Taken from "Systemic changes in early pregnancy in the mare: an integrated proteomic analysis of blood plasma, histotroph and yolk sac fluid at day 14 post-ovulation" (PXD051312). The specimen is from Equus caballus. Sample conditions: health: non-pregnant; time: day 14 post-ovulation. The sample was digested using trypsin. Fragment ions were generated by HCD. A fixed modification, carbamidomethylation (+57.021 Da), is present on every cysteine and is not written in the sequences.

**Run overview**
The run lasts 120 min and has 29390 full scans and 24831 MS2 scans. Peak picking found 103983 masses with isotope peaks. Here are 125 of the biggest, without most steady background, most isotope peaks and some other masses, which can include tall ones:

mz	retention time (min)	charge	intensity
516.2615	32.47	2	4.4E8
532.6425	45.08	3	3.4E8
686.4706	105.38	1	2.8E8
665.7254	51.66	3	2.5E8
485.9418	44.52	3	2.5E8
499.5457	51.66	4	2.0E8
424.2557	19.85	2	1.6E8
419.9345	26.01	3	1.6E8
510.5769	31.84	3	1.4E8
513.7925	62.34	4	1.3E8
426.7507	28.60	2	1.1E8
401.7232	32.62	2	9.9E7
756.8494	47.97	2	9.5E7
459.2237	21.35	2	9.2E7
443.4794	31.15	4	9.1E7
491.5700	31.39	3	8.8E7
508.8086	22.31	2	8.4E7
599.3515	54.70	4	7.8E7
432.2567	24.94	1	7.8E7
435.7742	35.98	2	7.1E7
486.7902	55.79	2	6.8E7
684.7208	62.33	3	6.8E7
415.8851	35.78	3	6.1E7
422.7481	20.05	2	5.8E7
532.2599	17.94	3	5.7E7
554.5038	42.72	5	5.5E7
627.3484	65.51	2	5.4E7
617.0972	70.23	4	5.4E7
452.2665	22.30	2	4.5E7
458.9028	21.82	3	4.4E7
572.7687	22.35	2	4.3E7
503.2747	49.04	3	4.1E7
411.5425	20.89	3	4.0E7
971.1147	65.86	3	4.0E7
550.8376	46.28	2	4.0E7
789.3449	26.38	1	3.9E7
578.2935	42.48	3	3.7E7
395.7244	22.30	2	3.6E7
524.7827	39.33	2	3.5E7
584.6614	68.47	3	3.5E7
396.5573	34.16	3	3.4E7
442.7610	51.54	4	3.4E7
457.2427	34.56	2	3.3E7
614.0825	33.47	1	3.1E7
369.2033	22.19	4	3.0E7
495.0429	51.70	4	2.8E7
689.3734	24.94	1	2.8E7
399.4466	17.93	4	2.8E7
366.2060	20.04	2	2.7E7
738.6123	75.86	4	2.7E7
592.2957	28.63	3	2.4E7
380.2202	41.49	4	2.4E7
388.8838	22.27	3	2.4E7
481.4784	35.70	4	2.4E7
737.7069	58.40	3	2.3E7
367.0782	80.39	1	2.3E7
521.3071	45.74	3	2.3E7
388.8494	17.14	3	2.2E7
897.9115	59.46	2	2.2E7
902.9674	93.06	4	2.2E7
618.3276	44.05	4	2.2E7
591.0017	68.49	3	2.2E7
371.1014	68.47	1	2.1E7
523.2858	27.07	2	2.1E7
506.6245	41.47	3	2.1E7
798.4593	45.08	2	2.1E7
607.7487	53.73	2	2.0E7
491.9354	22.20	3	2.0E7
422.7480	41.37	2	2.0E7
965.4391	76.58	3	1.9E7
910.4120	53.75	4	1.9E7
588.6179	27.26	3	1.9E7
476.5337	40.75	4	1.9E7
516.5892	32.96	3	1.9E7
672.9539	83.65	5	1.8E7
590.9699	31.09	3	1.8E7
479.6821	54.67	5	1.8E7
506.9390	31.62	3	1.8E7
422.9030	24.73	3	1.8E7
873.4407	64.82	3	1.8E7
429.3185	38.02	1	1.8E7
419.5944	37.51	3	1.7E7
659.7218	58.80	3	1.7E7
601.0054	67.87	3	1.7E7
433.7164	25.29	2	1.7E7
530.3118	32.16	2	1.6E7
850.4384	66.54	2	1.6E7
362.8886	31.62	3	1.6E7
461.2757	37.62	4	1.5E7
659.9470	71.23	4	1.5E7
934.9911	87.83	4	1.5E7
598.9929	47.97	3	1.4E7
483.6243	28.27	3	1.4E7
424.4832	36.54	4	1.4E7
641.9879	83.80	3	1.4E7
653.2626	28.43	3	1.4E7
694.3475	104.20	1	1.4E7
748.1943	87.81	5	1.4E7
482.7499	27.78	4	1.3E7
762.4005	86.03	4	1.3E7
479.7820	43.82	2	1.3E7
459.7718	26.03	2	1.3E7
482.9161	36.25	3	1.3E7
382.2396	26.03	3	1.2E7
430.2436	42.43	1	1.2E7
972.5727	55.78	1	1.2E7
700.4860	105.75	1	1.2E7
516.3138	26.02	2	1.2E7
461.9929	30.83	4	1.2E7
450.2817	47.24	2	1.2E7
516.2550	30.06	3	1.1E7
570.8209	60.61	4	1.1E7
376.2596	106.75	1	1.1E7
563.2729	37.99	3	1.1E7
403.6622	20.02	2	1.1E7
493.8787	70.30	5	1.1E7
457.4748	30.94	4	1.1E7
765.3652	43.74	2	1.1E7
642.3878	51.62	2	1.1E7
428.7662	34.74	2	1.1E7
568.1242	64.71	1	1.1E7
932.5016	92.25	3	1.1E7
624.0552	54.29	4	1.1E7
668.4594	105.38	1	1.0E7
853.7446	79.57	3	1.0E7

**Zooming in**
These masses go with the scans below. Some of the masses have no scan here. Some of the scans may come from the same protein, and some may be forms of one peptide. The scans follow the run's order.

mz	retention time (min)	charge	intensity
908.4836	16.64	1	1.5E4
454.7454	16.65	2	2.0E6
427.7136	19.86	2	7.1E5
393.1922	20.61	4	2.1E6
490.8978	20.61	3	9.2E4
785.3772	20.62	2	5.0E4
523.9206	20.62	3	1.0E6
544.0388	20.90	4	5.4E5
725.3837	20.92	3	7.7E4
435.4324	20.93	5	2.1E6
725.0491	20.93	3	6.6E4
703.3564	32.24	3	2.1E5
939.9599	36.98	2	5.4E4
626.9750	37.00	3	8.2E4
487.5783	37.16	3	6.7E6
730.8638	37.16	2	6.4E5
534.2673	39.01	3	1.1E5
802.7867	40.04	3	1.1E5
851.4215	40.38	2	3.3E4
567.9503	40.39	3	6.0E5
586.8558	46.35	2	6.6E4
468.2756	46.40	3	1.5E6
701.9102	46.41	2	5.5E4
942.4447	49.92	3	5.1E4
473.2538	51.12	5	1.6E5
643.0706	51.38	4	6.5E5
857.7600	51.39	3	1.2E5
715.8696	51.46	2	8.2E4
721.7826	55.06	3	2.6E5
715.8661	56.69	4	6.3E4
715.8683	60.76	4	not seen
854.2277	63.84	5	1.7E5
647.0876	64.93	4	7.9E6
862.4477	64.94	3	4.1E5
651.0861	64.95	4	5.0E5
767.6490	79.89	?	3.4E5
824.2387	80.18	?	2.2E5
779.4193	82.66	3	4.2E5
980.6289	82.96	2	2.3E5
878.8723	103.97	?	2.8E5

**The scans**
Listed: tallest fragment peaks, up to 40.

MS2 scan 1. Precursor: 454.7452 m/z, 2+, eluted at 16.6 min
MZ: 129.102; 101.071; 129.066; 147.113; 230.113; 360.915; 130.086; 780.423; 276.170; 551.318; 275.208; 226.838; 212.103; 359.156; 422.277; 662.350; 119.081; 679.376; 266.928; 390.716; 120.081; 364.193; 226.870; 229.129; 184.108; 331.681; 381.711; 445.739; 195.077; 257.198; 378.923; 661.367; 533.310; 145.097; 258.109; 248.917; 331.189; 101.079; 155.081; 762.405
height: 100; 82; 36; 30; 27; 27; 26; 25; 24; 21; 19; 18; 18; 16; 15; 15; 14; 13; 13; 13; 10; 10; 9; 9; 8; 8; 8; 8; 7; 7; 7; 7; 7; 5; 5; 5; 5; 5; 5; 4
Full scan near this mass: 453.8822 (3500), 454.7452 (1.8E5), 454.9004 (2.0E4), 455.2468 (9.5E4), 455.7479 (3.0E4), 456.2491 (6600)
Shortlist:
- GATQEFKK | 0.99
Source protein: Alpha-2-macroglobulin (A2M, F6RI47)
Fragment matches: 147.113 y1, 275.208 y2, 422.277 y3, 551.318 y4, 679.376 y5, 780.423 y6, 390.716 y6++, 129.066 b2, 230.113 b3, 129.102 y1-H2O, 130.086 y1-NH3, 257.198 y2-H2O, 533.310 y4-H2O, 661.367 y5-H2O, 662.350 y5-NH3, 331.189 y5-H2O++, 331.681 y5-NH3++, 381.711 y6-H2O++, 212.103 b3-H2O, 101.071 a2, 445.739 precursor-H2O++, 258.109 internal-QE, 276.170 internal-FK, 359.156 internal-TQE, 120.081 imm. F

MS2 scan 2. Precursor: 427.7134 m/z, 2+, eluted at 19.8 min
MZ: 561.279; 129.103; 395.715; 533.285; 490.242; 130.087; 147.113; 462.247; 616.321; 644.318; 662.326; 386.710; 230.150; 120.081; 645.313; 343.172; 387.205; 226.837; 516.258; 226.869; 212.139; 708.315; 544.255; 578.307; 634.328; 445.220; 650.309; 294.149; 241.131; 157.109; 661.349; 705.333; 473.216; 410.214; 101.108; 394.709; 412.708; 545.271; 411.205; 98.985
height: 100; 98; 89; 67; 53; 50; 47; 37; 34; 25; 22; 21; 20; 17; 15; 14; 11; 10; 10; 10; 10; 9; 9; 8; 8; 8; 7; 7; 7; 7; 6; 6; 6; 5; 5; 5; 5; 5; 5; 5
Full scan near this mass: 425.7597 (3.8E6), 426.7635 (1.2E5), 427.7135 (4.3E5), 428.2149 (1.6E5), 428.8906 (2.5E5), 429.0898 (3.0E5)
Shortlist:
- REGFAM(+15.99)K | 0.95
Source protein: Alpha-2-macroglobulin (A2M, F6RI47)
Fragment matches: 147.113 y1, 294.149 y2, 343.172 b3, 490.242 b4, 561.279 b5, 708.315 b6, 129.103 y1-H2O, 130.087 y1-NH3, 230.150 y2-CH4SO, 473.216 b4-NH3, 544.255 b5-NH3, 644.318 b6-CH4SO, 462.247 a4, 533.285 a5, 395.715 precursor-CH4SO++, 101.108 imm. K, 120.081 imm. F

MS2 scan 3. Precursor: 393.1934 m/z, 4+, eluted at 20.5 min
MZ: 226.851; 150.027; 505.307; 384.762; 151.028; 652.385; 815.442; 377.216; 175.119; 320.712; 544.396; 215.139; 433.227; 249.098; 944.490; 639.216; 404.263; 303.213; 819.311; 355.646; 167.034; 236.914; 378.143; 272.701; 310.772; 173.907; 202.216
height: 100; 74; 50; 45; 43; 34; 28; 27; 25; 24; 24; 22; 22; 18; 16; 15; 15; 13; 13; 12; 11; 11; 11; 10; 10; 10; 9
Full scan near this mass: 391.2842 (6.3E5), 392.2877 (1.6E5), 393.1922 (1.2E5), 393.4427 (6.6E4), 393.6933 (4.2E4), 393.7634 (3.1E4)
Shortlist:
- VCTQHEYFTTRK | 0.99
Source protein: Alpha-2-macroglobulin (A2M, F6RI47)
Fragment matches: 303.213 y2, 404.263 y3, 505.307 y4, 652.385 y5, 815.442 y6, 944.490 y7

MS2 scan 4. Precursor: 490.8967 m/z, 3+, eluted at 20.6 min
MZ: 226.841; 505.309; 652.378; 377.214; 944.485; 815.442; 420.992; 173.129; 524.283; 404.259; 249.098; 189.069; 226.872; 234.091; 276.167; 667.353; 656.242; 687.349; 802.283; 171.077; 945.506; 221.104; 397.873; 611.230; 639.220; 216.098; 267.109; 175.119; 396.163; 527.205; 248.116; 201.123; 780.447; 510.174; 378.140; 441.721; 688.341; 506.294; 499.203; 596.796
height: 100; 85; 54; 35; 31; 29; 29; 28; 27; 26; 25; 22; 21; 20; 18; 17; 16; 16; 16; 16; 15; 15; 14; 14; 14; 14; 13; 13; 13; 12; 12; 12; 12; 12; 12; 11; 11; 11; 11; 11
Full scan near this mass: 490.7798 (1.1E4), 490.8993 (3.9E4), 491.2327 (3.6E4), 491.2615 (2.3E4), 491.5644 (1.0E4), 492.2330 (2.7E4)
Compared with scan 3, this peptide measures about 99.08 Da lighter. The two peak together, so the shorter may have broken off the longer in the ion source. Recurring here: scan 3's y3, y4, y5, y6 and y7.
Shortlist:
- CTQHEYFTTRK | 0.99
Source protein: Alpha-2-macroglobulin (A2M, F6RI47)
Fragment matches: 404.259 y3, 505.309 y4, 652.378 y5, 815.442 y6, 944.485 y7, 527.205 b4, 656.242 b5, 596.796 y9-NH3++, 510.174 b4-NH3, 639.220 b5-NH3, 802.283 b6-NH3, 234.091 a2

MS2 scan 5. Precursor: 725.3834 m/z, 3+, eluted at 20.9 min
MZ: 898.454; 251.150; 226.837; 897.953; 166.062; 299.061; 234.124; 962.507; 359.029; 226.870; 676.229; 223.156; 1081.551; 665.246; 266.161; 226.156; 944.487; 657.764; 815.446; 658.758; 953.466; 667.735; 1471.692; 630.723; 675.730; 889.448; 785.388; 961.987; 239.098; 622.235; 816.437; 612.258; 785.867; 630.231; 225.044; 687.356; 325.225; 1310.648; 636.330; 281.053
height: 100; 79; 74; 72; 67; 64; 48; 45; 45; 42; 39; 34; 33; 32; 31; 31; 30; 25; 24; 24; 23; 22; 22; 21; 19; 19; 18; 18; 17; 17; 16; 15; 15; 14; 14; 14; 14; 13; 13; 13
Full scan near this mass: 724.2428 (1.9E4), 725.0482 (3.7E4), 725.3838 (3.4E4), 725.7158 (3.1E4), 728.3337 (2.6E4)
Shortlist:
- IHKPKVCTQHEYFTTRK at M+1 | 0.90
Source protein: Alpha-2-macroglobulin (A2M, F6RI47)
Fragment matches: 815.446 y6, 944.487 y7, 1081.551 y8, 1310.648 y10, 785.388 y12++, 897.953 y14++, 961.987 y15++, 687.356 y16+++, 251.150 b2, 889.448 y14-NH3++, 223.156 a2, 325.225 internal-PKV, 898.454 y14++ M+1

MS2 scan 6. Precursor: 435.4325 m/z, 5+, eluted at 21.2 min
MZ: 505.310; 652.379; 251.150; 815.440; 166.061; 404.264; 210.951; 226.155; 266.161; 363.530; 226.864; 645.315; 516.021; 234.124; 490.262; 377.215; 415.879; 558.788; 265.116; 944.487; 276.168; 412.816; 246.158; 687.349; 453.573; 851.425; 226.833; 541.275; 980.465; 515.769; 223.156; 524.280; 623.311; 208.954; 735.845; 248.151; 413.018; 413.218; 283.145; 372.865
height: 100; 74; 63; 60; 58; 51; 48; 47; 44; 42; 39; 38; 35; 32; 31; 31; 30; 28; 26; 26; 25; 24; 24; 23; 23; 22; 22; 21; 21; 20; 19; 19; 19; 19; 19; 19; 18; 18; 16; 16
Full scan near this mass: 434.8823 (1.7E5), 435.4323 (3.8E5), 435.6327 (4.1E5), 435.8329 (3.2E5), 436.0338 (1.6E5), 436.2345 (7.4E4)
Compared with scan 3, this peptide measures about 603.38 Da heavier. Recurring here: that scan's y3, y4, y5, y6 and y7.
Shortlist:
- IHKPKVCTQHEYFTTRK | 0.99
Source protein: Alpha-2-macroglobulin (A2M, F6RI47)
Fragment matches: 404.264 y3, 505.310 y4, 652.379 y5, 815.440 y6, 944.487 y7, 541.275 y8++, 735.845 y11++, 687.349 y16+++, 412.816 y16^5, 251.150 b2, 453.573 b11+++, 223.156 a2, 413.018 y16^5 M+1, 413.218 y16^5 M+2

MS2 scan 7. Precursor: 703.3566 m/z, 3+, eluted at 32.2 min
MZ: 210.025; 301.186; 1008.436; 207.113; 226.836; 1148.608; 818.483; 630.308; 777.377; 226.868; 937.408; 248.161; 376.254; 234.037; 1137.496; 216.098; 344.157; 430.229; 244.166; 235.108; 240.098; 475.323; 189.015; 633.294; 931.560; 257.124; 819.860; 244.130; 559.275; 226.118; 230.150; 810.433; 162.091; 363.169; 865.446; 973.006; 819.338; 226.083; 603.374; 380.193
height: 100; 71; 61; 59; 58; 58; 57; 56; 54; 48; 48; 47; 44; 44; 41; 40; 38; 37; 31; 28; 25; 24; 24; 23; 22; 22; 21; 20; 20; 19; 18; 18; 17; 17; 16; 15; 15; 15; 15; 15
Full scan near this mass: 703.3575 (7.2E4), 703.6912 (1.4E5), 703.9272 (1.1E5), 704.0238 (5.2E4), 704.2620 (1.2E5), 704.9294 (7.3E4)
Shortlist:
- FSQQLNNQGCLSQQVKTK | 0.99
Source protein: Alpha-2-macroglobulin (A2M, F6RI47)
Fragment matches: 248.161 y2, 376.254 y3, 475.323 y4, 603.374 y5, 818.483 y7, 931.560 y8, 1148.608 y10, 235.108 b2, 363.169 b3, 230.150 y2-H2O, 207.113 a2, 344.157 internal-SQQ

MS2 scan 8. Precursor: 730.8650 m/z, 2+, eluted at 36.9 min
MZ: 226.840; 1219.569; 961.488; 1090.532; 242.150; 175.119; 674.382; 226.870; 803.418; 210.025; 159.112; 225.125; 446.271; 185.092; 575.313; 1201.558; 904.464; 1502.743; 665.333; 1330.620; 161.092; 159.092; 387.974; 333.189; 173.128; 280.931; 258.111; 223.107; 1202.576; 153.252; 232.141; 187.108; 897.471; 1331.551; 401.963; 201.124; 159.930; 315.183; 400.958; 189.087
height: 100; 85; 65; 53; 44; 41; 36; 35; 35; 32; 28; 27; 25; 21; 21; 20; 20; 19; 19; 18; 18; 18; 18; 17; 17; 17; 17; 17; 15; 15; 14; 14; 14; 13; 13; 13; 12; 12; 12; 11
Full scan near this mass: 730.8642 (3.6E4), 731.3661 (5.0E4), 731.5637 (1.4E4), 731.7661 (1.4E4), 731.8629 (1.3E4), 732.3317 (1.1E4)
Shortlist:
- IQEEGTEVELTGR | 0.99
Source protein: Alpha-2-macroglobulin (A2M, F6RI47)
Fragment matches: 175.119 y1, 232.141 y2, 333.189 y3, 446.271 y4, 575.313 y5, 674.382 y6, 803.418 y7, 904.464 y8, 961.488 y9, 1090.532 y10, 1219.569 y11, 242.150 b2, 315.183 y3-H2O, 1201.558 y11-H2O, 1202.576 y11-NH3, 1330.620 y12-NH3, 225.125 b2-NH3

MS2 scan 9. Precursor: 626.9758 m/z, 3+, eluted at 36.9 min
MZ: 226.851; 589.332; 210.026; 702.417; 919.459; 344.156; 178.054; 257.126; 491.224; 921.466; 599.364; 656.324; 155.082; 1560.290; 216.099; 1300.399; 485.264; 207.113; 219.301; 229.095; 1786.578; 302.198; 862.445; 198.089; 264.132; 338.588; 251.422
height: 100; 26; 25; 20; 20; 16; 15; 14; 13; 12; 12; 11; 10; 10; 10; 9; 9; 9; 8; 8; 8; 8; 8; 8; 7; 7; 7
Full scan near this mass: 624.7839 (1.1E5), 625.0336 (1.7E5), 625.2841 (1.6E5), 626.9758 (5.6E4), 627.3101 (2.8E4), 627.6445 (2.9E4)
Compared with scan 7, this peptide measures about 229.14 Da lighter. Moved by the same mass: that scan's y7 to 589.332 (y5 here), y8 to 702.417 (y6 here), y10 to 919.459 (y8 here).
Shortlist:
- FSQQLNNQGCLSQQVK | 0.90
Source protein: Alpha-2-macroglobulin (A2M, F6RI47)
Fragment matches: 589.332 y5, 702.417 y6, 862.445 y7, 919.459 y8, 491.224 b4, 485.264 y4-NH3, 207.113 a2, 344.156 internal-SQQ

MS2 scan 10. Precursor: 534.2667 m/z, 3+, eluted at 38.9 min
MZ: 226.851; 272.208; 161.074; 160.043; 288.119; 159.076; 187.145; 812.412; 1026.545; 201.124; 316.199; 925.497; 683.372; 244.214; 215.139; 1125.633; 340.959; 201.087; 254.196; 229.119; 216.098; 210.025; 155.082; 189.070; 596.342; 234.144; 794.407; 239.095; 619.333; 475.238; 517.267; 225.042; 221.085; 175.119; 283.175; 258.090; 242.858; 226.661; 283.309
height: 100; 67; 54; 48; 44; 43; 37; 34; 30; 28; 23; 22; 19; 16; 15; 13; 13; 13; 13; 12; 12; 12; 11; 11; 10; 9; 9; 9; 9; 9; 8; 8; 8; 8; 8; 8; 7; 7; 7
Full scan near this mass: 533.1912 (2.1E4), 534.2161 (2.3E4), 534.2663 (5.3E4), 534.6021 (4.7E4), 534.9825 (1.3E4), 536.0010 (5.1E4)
Shortlist:
- GMSAEVTIESSKFSK | 0.99
Source protein: Alpha-2-macroglobulin (A2M, F6RI47)
Fragment matches: 234.144 y2, 596.342 y5, 683.372 y6, 812.412 y7, 925.497 y8, 1026.545 y9, 1125.633 y10, 189.070 b2, 794.407 y7-H2O, 258.090 b3-H2O, 161.074 a2, 288.119 internal-SAE

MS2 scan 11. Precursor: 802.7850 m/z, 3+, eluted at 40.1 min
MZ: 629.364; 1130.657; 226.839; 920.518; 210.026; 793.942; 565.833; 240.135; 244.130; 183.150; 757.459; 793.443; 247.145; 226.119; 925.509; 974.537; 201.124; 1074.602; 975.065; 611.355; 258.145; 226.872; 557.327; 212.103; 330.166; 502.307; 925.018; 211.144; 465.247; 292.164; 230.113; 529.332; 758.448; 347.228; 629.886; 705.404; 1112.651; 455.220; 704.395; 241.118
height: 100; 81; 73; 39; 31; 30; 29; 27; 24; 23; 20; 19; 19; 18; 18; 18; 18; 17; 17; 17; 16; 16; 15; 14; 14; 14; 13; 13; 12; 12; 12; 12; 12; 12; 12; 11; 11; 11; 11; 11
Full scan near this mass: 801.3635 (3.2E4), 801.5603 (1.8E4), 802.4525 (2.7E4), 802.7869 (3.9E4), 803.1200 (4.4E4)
Shortlist:
- KESLVFVQTDKPIYKPGQTVK at M+1 | 0.99
Source protein: Alpha-2-macroglobulin (A2M, F6RI47)
Fragment matches: 347.228 y3, 629.364 y6, 757.459 y7, 920.518 y8, 1130.657 y10, 565.833 y10++, 629.886 y11++, 925.018 y16++, 974.537 y17++, 1074.602 y19++, 258.145 b2, 557.327 b5, 704.395 b6, 611.355 y6-H2O, 1112.651 y10-H2O, 793.443 y14-NH3++, 240.135 b2-H2O, 241.118 b2-NH3, 529.332 a5, 183.150 internal-PI-CO, 201.124 internal-SL, 211.144 internal-PI, 212.103 internal-QT-H2O, 230.113 internal-QT, 244.130 internal-DK, 247.145 internal-VF, 292.164 internal-YK, 330.166 internal-ESL, 705.404 b6 M+1, 793.942 y14-NH3++ M+1

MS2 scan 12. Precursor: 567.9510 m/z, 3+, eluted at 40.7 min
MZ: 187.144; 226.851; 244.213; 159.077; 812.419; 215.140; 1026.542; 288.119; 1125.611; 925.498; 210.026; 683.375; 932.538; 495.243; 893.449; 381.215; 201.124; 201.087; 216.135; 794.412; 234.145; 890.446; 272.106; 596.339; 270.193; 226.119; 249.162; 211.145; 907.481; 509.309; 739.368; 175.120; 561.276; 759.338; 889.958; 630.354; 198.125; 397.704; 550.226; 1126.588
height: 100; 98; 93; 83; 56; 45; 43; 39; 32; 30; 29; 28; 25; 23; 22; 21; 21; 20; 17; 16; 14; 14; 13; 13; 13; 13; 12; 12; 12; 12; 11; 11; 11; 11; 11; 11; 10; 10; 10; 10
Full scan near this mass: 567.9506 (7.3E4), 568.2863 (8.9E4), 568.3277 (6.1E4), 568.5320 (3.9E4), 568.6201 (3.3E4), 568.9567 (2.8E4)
Relative to scan 10, the neutral mass is about 101.05 Da heavier. Shared peaks include that scan's y2, y5, y6, y7, y8, y9 and y10.
Shortlist:
- TGMSAEVTIESSKFSK | 0.99
Source protein: Alpha-2-macroglobulin (A2M, F6RI47)
Fragment matches: 234.145 y2, 381.215 y3, 509.309 y4, 596.339 y5, 683.375 y6, 812.419 y7, 925.498 y8, 1026.542 y9, 1125.611 y10, 159.077 b2, 890.446 b9, 216.135 y2-H2O, 794.412 y7-H2O, 397.704 y7-H2O++, 907.481 y8-H2O, 272.106 b3-H2O, 759.338 b8-H2O, 288.119 internal-SAE

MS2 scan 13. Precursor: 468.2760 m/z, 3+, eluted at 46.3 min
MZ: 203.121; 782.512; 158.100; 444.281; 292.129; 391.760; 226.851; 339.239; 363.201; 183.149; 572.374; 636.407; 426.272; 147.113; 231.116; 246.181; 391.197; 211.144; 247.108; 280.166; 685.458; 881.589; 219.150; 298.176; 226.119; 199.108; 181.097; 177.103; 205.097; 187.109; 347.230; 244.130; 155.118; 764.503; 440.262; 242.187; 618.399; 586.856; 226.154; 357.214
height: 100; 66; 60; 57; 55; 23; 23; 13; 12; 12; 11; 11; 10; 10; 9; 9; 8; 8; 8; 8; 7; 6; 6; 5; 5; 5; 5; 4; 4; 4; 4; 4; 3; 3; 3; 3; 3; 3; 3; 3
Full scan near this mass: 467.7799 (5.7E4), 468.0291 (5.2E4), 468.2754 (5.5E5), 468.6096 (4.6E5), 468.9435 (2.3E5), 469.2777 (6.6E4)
Shortlist:
- MVSGFVPLKPTVK | 0.99
Source protein: Alpha-2-macroglobulin (A2M, F6RI47)
Fragment matches: 147.113 y1, 246.181 y2, 347.230 y3, 444.281 y4, 572.374 y5, 685.458 y6, 782.512 y7, 391.760 y7++, 881.589 y8, 586.856 y11++, 231.116 b2, 426.272 y4-H2O, 764.503 y7-H2O, 203.121 a2, 177.103 internal-GF-CO, 181.097 internal-PT-H2O, 183.149 internal-PL-CO, 187.109 internal-VS, 199.108 internal-PT, 205.097 internal-GF, 211.144 internal-PL, 226.119 internal-VSG-H2O, 226.154 internal-KP, 242.187 internal-LK, 244.130 internal-VSG, 280.166 internal-PTV-H2O, 292.129 internal-SGF, 298.176 internal-PTV, 339.239 internal-PLK, 391.197 internal-VSGF, 636.407 internal-PLKPTV

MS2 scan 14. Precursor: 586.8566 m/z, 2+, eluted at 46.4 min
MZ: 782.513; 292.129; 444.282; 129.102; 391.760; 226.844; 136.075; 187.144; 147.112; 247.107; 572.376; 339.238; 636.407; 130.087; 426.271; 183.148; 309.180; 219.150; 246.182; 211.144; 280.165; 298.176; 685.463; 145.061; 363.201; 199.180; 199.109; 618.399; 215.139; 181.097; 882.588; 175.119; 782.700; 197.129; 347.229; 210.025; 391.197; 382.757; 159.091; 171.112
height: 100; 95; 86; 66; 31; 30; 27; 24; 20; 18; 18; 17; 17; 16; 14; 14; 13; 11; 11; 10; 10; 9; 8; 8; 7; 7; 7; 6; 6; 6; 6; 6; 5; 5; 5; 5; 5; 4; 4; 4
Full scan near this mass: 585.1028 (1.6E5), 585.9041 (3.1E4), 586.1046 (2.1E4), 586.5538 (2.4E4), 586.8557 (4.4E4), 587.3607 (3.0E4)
Compared with scan 13, the neutral mass is about 230.11 Da lighter. The peaks in common include that scan's y1, y2, y3, y4, y5, y6, y7 and y7++.
Shortlist:
- SGFVPLKPTVK | 0.99
Source protein: Alpha-2-macroglobulin (A2M, F6RI47)
Fragment matches: 147.112 y1, 246.182 y2, 347.229 y3, 444.282 y4, 572.376 y5, 685.463 y6, 782.513 y7, 391.760 y7++, 145.061 b2, 292.129 b3, 391.197 b4, 129.102 y1-H2O, 130.087 y1-NH3, 426.271 y4-H2O, 382.757 y7-H2O++, 363.201 a4, 171.112 internal-PT-CO, 181.097 internal-PT-H2O, 183.148 internal-PL-CO, 197.129 internal-VP, 199.109 internal-PT, 211.144 internal-PL, 280.165 internal-PTV-H2O, 298.176 internal-PTV, 339.238 internal-PLK, 636.407 internal-PLKPTV

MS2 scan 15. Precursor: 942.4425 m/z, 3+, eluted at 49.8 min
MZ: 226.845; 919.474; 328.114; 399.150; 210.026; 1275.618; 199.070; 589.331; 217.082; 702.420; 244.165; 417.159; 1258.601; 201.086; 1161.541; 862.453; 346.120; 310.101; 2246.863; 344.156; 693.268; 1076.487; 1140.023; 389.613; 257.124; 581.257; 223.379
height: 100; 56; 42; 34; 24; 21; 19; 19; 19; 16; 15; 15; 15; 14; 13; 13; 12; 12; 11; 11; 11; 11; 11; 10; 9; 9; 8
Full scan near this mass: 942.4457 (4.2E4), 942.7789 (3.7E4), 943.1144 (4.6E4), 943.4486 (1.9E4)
Compared with scan 9, this peptide measures about 946.40 Da heavier. Recurring here: scan 9's y5, y6, y7 and y8.
Shortlist:
- ESEAICEKFSQQLNNQGCLSQQVK | 0.90
Source protein: Alpha-2-macroglobulin (A2M, F6RI47)
Fragment matches: 589.331 y5, 702.420 y6, 862.453 y7, 919.474 y8, 1275.618 y11, 217.082 b2, 346.120 b3, 417.159 b4, 1258.601 y11-NH3, 1140.023 y19-NH3++, 199.070 b2-H2O, 328.114 b3-H2O, 399.150 b4-H2O, 1076.487 b9-H2O, 201.086 internal-EA, 257.124 internal-QQ, 344.156 internal-SQQ

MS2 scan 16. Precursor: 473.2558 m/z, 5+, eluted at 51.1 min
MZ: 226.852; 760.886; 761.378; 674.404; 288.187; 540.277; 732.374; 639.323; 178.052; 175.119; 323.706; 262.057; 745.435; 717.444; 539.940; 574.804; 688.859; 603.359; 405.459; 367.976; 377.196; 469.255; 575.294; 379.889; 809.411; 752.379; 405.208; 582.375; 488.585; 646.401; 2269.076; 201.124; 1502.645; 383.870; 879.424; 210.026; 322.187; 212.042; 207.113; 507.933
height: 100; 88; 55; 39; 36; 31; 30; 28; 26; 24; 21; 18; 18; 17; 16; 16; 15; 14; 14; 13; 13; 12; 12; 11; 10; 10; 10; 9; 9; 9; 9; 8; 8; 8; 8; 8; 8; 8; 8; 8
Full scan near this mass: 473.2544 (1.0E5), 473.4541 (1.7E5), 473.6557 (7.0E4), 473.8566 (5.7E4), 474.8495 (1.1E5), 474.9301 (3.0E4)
Shortlist:
- YGRLLAAPGSVELRGSHEFFR | 0.99
Source protein: Alpha-2-macroglobulin (A2M, F6RI47)
Fragment matches: 175.119 y1, 322.187 y2, 469.255 y3, 879.424 y7, 574.804 y9++, 639.323 y10++, 688.859 y11++, 732.374 y12++, 488.585 y12+++, 760.886 y13++, 809.411 y14++, 539.940 y14+++, 377.196 b3, 603.359 b5, 674.404 b6, 745.435 b7, 752.379 y13-NH3++, 646.401 a6, 717.444 a7, 540.277 y14+++ M+1

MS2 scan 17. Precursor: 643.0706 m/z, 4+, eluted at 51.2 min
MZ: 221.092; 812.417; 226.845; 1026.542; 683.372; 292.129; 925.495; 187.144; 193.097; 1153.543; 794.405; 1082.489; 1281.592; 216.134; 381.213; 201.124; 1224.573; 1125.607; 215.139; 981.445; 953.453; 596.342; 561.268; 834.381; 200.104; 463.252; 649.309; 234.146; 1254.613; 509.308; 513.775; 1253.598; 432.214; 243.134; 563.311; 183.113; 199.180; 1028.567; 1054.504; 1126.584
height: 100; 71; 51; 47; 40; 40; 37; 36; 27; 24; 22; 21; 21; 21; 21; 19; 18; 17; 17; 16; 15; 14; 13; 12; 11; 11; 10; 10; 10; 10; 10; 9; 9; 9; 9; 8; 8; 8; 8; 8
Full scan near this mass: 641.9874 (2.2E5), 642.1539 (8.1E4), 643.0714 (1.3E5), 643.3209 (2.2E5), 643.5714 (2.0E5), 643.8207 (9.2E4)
Compared with scan 12, this peptide measures about 867.42 Da heavier. Recurring here: scan 12's y3, y4, y5, y6, y7, y8, y9 and y10.
Shortlist:
- YGAATFTRTGMSAEVTIESSKFSK | 0.90
Source protein: Alpha-2-macroglobulin (A2M, F6RI47)
Fragment matches: 234.146 y2, 381.213 y3, 509.308 y4, 596.342 y5, 683.372 y6, 812.417 y7, 925.495 y8, 463.252 y8++, 1026.542 y9, 513.775 y9++, 1125.607 y10, 563.311 y10++, 221.092 b2, 292.129 b3, 216.134 y2-H2O, 794.405 y7-H2O, 649.309 b13-H2O++, 193.097 a2, 183.113 internal-VT-H2O, 187.144 internal-TI-CO, 200.104 internal-GAA, 201.124 internal-VT, 215.139 internal-TI, 243.134 internal-IE

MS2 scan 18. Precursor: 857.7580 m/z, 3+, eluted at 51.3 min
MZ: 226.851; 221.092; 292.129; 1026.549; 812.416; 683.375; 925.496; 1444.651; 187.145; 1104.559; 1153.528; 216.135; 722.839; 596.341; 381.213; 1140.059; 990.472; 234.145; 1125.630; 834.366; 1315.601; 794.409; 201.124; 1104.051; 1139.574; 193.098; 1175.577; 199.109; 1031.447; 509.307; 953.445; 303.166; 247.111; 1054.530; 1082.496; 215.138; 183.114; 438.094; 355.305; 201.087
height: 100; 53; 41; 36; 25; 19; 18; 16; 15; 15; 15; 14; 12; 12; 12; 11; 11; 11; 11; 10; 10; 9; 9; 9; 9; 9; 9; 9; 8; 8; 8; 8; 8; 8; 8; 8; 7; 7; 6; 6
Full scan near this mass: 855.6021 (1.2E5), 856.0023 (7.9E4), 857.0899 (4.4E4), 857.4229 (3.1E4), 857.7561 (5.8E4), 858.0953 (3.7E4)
Shortlist:
- YGAATFTRTGMSAEVTIESSKFSK at M+2 | 0.99
Source protein: Alpha-2-macroglobulin (A2M, F6RI47)
Fragment matches: 234.145 y2, 381.213 y3, 509.307 y4, 596.341 y5, 683.375 y6, 812.416 y7, 925.496 y8, 1026.549 y9, 1104.051 y20++, 1139.574 y21++, 221.092 b2, 292.129 b3, 1315.601 b13, 1444.651 b14, 722.839 b14++, 216.135 y2-H2O, 794.409 y7-H2O, 193.098 a2, 183.114 internal-VT-H2O, 187.145 internal-TI-CO, 201.087 internal-AE, 201.124 internal-VT, 215.138 internal-TI, 303.166 internal-SSK, 1104.559 y20++ M+1

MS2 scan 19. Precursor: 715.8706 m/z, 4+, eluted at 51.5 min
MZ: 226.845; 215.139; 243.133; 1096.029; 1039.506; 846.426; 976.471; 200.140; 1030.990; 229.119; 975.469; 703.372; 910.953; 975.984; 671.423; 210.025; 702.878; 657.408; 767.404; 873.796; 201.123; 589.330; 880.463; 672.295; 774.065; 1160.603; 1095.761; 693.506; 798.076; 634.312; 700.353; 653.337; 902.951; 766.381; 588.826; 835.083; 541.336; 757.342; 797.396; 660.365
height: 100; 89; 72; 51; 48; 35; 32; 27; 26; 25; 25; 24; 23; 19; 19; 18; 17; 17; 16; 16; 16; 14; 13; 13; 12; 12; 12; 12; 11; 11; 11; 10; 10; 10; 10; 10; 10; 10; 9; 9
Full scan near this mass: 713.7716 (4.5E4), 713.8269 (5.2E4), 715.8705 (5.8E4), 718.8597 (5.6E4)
Shortlist:
- LEVEAKIQEEGTEVELTGRGSSEITR | 0.90
Source protein: Alpha-2-macroglobulin (A2M, F6RI47)
Fragment matches: 588.826 y11++, 653.337 y12++, 702.878 y13++, 767.404 y14++, 846.426 y16++, 910.953 y17++, 975.469 y18++, 1039.506 y19++, 1096.029 y20++, 797.396 y22+++, 243.133 b2, 1030.990 y19-NH3++, 215.139 a2, 200.140 internal-AK, 201.123 internal-EV-CO, 229.119 internal-EV, 589.330 y11++ M+1

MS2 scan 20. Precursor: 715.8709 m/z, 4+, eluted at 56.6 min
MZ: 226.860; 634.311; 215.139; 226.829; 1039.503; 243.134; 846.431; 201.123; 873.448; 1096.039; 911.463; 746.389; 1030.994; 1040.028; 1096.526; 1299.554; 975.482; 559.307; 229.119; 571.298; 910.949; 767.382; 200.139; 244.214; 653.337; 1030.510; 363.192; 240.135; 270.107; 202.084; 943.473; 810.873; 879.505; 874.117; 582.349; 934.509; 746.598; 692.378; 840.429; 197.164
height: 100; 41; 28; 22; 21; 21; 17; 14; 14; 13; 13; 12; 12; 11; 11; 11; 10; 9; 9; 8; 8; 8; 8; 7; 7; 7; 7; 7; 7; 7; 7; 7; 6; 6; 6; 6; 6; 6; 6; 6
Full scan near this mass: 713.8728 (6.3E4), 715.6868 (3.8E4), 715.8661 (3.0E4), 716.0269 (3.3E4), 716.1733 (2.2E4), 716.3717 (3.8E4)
The same precursor as scan 19, but 5 min later. The peaks in common include scan 19's b2, y12++, y16++, y17++, y18++, y19++ and y20++.
Shortlist:
- LEVEAKIQEEGTEVELTGRGSSEITR | 0.90
Source protein: Alpha-2-macroglobulin (A2M, F6RI47)
Fragment matches: 653.337 y12++, 767.382 y14++, 846.431 y16++, 910.949 y17++, 975.482 y18++, 1039.503 y19++, 1096.039 y20++, 840.429 y23+++, 873.448 y24+++, 243.134 b2, 1030.510 y19-H2O++, 1030.994 y19-NH3++, 215.139 a2

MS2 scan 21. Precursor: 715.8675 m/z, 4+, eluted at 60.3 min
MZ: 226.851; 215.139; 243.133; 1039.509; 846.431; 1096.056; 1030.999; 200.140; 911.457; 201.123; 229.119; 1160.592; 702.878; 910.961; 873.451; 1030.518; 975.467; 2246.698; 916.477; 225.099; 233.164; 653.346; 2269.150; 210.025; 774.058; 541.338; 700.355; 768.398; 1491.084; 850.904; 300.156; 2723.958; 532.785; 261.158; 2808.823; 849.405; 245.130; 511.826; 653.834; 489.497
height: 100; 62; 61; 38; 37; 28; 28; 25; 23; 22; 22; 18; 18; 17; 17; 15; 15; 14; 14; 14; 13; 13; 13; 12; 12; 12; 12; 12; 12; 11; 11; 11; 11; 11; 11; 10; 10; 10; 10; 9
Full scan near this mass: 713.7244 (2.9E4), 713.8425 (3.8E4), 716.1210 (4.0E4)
Same precursor as scan 19, but 9 min later. The peaks in common include that scan's b2, y12++, y13++, y16++, y17++, y18++ and y19++.
Shortlist:
- LEVEAKIQEEGTEVELTGRGSSEITR | 0.90
Source protein: Alpha-2-macroglobulin (A2M, F6RI47)
Fragment matches: 653.346 y12++, 702.878 y13++, 846.431 y16++, 910.961 y17++, 975.467 y18++, 1039.509 y19++, 1096.056 y20++, 873.451 y24+++, 916.477 y25+++, 243.133 b2, 1030.518 y19-H2O++, 1030.999 y19-NH3++, 215.139 a2, 200.140 internal-AK, 201.123 internal-EV-CO, 229.119 internal-EV, 300.156 internal-VEA, 911.457 y17++ M+1

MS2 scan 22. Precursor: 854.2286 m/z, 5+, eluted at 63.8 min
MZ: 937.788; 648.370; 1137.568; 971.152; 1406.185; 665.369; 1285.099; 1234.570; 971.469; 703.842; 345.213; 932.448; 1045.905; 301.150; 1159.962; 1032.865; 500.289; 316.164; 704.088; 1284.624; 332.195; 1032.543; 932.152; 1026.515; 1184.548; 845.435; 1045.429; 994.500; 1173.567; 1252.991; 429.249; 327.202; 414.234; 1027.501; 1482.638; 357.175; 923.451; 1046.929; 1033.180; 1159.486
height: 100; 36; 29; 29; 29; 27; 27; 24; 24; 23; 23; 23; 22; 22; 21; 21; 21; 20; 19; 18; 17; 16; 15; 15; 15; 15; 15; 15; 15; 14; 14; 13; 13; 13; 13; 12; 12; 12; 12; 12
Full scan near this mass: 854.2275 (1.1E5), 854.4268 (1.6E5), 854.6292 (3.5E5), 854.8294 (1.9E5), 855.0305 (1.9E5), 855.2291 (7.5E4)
Shortlist:
- VSVNLEESPAFLAVPGEKEQGSHCISGN(+0.98)GRQTVSWAVTPK | 0.50
Source protein: Alpha-2-macroglobulin (A2M, F6RI47), if the peptide is right
Fragment matches: 345.213 y3, 665.369 y12++, 1406.185 y26++, 937.788 y26+++, 994.500 y28+++, 1026.515 b10, 1173.567 b11, 327.202 y3-H2O, 301.150 internal-SVN, 316.164 internal-PAF, 332.195 internal-AFL, 357.175 internal-NLE, 414.234 internal-SVNL, 429.249 internal-PAFL, 500.289 internal-PAFLA

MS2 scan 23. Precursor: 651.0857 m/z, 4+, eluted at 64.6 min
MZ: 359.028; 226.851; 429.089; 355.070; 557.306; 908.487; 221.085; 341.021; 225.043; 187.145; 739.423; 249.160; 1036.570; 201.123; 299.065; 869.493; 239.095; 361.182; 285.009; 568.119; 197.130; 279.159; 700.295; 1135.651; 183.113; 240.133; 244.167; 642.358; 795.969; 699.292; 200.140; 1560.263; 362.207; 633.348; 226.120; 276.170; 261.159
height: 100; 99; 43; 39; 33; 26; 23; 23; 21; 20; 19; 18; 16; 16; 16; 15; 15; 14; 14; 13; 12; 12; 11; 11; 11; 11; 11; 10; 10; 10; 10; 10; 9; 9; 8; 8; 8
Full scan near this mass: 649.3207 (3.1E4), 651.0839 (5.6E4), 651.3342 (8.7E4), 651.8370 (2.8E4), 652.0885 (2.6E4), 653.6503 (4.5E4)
Shortlist:
- ASSNEEVM(+15.99)FLTIQVKGATQEFKK | 0.90
Source protein: Alpha-2-macroglobulin (A2M, F6RI47)
Fragment matches: 908.487 y8, 1036.570 y9, 1135.651 y10, 739.423 y13++, 795.969 y14++, 869.493 y15++, 699.292 b7-H2O

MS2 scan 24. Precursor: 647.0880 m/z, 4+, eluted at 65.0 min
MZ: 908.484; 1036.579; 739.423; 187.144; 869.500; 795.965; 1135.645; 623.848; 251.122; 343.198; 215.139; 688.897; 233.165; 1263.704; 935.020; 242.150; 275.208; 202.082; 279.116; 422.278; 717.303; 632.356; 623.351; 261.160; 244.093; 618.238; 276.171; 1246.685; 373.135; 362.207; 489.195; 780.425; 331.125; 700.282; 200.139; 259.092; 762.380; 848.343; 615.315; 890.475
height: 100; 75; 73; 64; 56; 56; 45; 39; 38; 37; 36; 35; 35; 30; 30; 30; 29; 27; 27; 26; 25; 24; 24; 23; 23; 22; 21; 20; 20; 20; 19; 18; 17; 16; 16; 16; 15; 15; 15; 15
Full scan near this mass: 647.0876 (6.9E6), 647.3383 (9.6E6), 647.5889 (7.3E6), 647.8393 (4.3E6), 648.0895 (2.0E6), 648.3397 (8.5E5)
Relative to scan 23, this peptide measures about 15.99 Da lighter. Recurring here: scan 23's y8, y9, y10, y13++, y14++ and y15++.
Shortlist:
- ASSNEEVMFLTIQVKGATQEFKK | 0.99
Source protein: Alpha-2-macroglobulin (A2M, F6RI47)
Fragment matches: 275.208 y2, 422.278 y3, 780.425 y6, 908.484 y8, 1036.579 y9, 1135.645 y10, 1263.704 y11, 632.356 y11++, 688.897 y12++, 739.423 y13++, 795.965 y14++, 869.500 y15++, 935.020 y16++, 489.195 b5, 618.238 b6, 717.303 b7, 848.343 b8, 890.475 y8-H2O, 1246.685 y11-NH3, 623.351 y11-H2O++, 623.848 y11-NH3++, 700.282 b7-NH3, 187.144 internal-LT-CO, 202.082 internal-SN, 215.139 internal-LT, 233.165 internal-FL-CO, 242.150 internal-IQ, 244.093 internal-NE, 251.122 internal-MF-CO, 259.092 internal-EE, 261.160 internal-FL, 276.171 internal-FK, 279.116 internal-MF, 331.125 internal-SNE, 343.198 internal-TIQ, 362.207 internal-FLT, 373.135 internal-NEE

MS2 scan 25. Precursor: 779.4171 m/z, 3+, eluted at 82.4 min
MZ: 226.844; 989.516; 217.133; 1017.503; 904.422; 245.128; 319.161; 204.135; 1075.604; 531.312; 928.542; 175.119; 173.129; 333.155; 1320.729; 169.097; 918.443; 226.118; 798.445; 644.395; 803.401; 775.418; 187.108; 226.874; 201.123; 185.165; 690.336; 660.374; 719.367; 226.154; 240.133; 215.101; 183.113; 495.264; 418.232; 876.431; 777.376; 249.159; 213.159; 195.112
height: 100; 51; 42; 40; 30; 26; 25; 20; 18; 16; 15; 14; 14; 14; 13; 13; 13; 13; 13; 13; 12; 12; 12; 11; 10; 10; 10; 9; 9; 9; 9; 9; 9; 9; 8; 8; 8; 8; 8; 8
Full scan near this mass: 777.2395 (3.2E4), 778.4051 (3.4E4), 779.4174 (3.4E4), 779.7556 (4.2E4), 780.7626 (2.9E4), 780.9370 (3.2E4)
Shortlist:
- VDSNFRQGIPFFGQVLLVDGK | 0.99
Source protein: Alpha-2-macroglobulin (A2M, F6RI47)
Fragment matches: 204.135 y2, 319.161 y3, 418.232 y4, 531.312 y5, 644.395 y6, 928.542 y9, 1075.604 y10, 660.374 y12++, 215.101 b2, 904.422 b8, 1017.503 b9, 187.108 a2, 876.431 a8, 989.516 a9, 333.155 internal-FGQ

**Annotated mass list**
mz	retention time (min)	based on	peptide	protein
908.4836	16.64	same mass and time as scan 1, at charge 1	GATQEFKK	A2M
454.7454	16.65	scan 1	GATQEFKK	A2M
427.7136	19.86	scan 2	REGFAM(+15.99)K	A2M
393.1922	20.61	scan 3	VCTQHEYFTTRK	A2M
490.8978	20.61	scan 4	CTQHEYFTTRK	A2M
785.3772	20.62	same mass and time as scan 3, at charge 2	VCTQHEYFTTRK	A2M
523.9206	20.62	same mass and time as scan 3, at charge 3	VCTQHEYFTTRK	A2M
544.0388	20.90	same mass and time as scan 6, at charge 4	IHKPKVCTQHEYFTTRK	A2M
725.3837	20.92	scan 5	IHKPKVCTQHEYFTTRK at M+1	A2M
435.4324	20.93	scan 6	IHKPKVCTQHEYFTTRK	A2M
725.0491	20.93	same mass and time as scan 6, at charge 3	IHKPKVCTQHEYFTTRK	A2M
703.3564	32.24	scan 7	FSQQLNNQGCLSQQVKTK	A2M
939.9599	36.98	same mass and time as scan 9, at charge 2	FSQQLNNQGCLSQQVK	A2M
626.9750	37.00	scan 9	FSQQLNNQGCLSQQVK	A2M
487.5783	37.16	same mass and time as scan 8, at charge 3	IQEEGTEVELTGR	A2M
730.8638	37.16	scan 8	IQEEGTEVELTGR	A2M
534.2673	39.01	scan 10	GMSAEVTIESSKFSK	A2M
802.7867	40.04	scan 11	KESLVFVQTDKPIYKPGQTVK at M+1	A2M
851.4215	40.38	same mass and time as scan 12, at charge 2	TGMSAEVTIESSKFSK	A2M
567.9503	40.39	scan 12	TGMSAEVTIESSKFSK	A2M
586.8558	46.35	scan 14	SGFVPLKPTVK	A2M
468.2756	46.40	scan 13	MVSGFVPLKPTVK	A2M
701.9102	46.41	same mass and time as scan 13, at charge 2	MVSGFVPLKPTVK	A2M
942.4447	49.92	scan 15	ESEAICEKFSQQLNNQGCLSQQVK	A2M
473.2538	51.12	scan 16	YGRLLAAPGSVELRGSHEFFR	A2M
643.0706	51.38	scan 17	YGAATFTRTGMSAEVTIESSKFSK	A2M
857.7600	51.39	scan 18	YGAATFTRTGMSAEVTIESSKFSK at M+2	A2M
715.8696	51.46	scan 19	LEVEAKIQEEGTEVELTGRGSSEITR	A2M
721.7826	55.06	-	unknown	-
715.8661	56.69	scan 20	LEVEAKIQEEGTEVELTGRGSSEITR	A2M
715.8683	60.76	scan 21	LEVEAKIQEEGTEVELTGRGSSEITR	A2M
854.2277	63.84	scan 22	VSVNLEESPAFLAVPGEKEQGSHCISGN(+0.98)GRQTVSWAVTPK (uncertain)	A2M, if the peptide is right
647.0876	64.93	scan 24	ASSNEEVMFLTIQVKGATQEFKK	A2M
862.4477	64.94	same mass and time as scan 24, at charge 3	ASSNEEVMFLTIQVKGATQEFKK	A2M
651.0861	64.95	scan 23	ASSNEEVM(+15.99)FLTIQVKGATQEFKK	A2M
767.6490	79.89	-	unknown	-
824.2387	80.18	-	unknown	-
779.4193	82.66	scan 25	VDSNFRQGIPFFGQVLLVDGK	A2M
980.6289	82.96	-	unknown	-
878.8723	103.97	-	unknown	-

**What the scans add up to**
- Scans 1, 2, 3, 4, 5, 6, 7, 8, 9, 10, 11, 12, 13, 14, 15, 16, 17, 18, 19, 20, 21, 23, 24 and 25: 19 peptides of Alpha-2-macroglobulin (A2M, F6RI47). These scans cover residues 94-116, 125-145, 282-307, 313-345, 355-375, 685-722, 1267-1290 and 1387-1399 of its 1476 residues. Scan 22 may belong here too.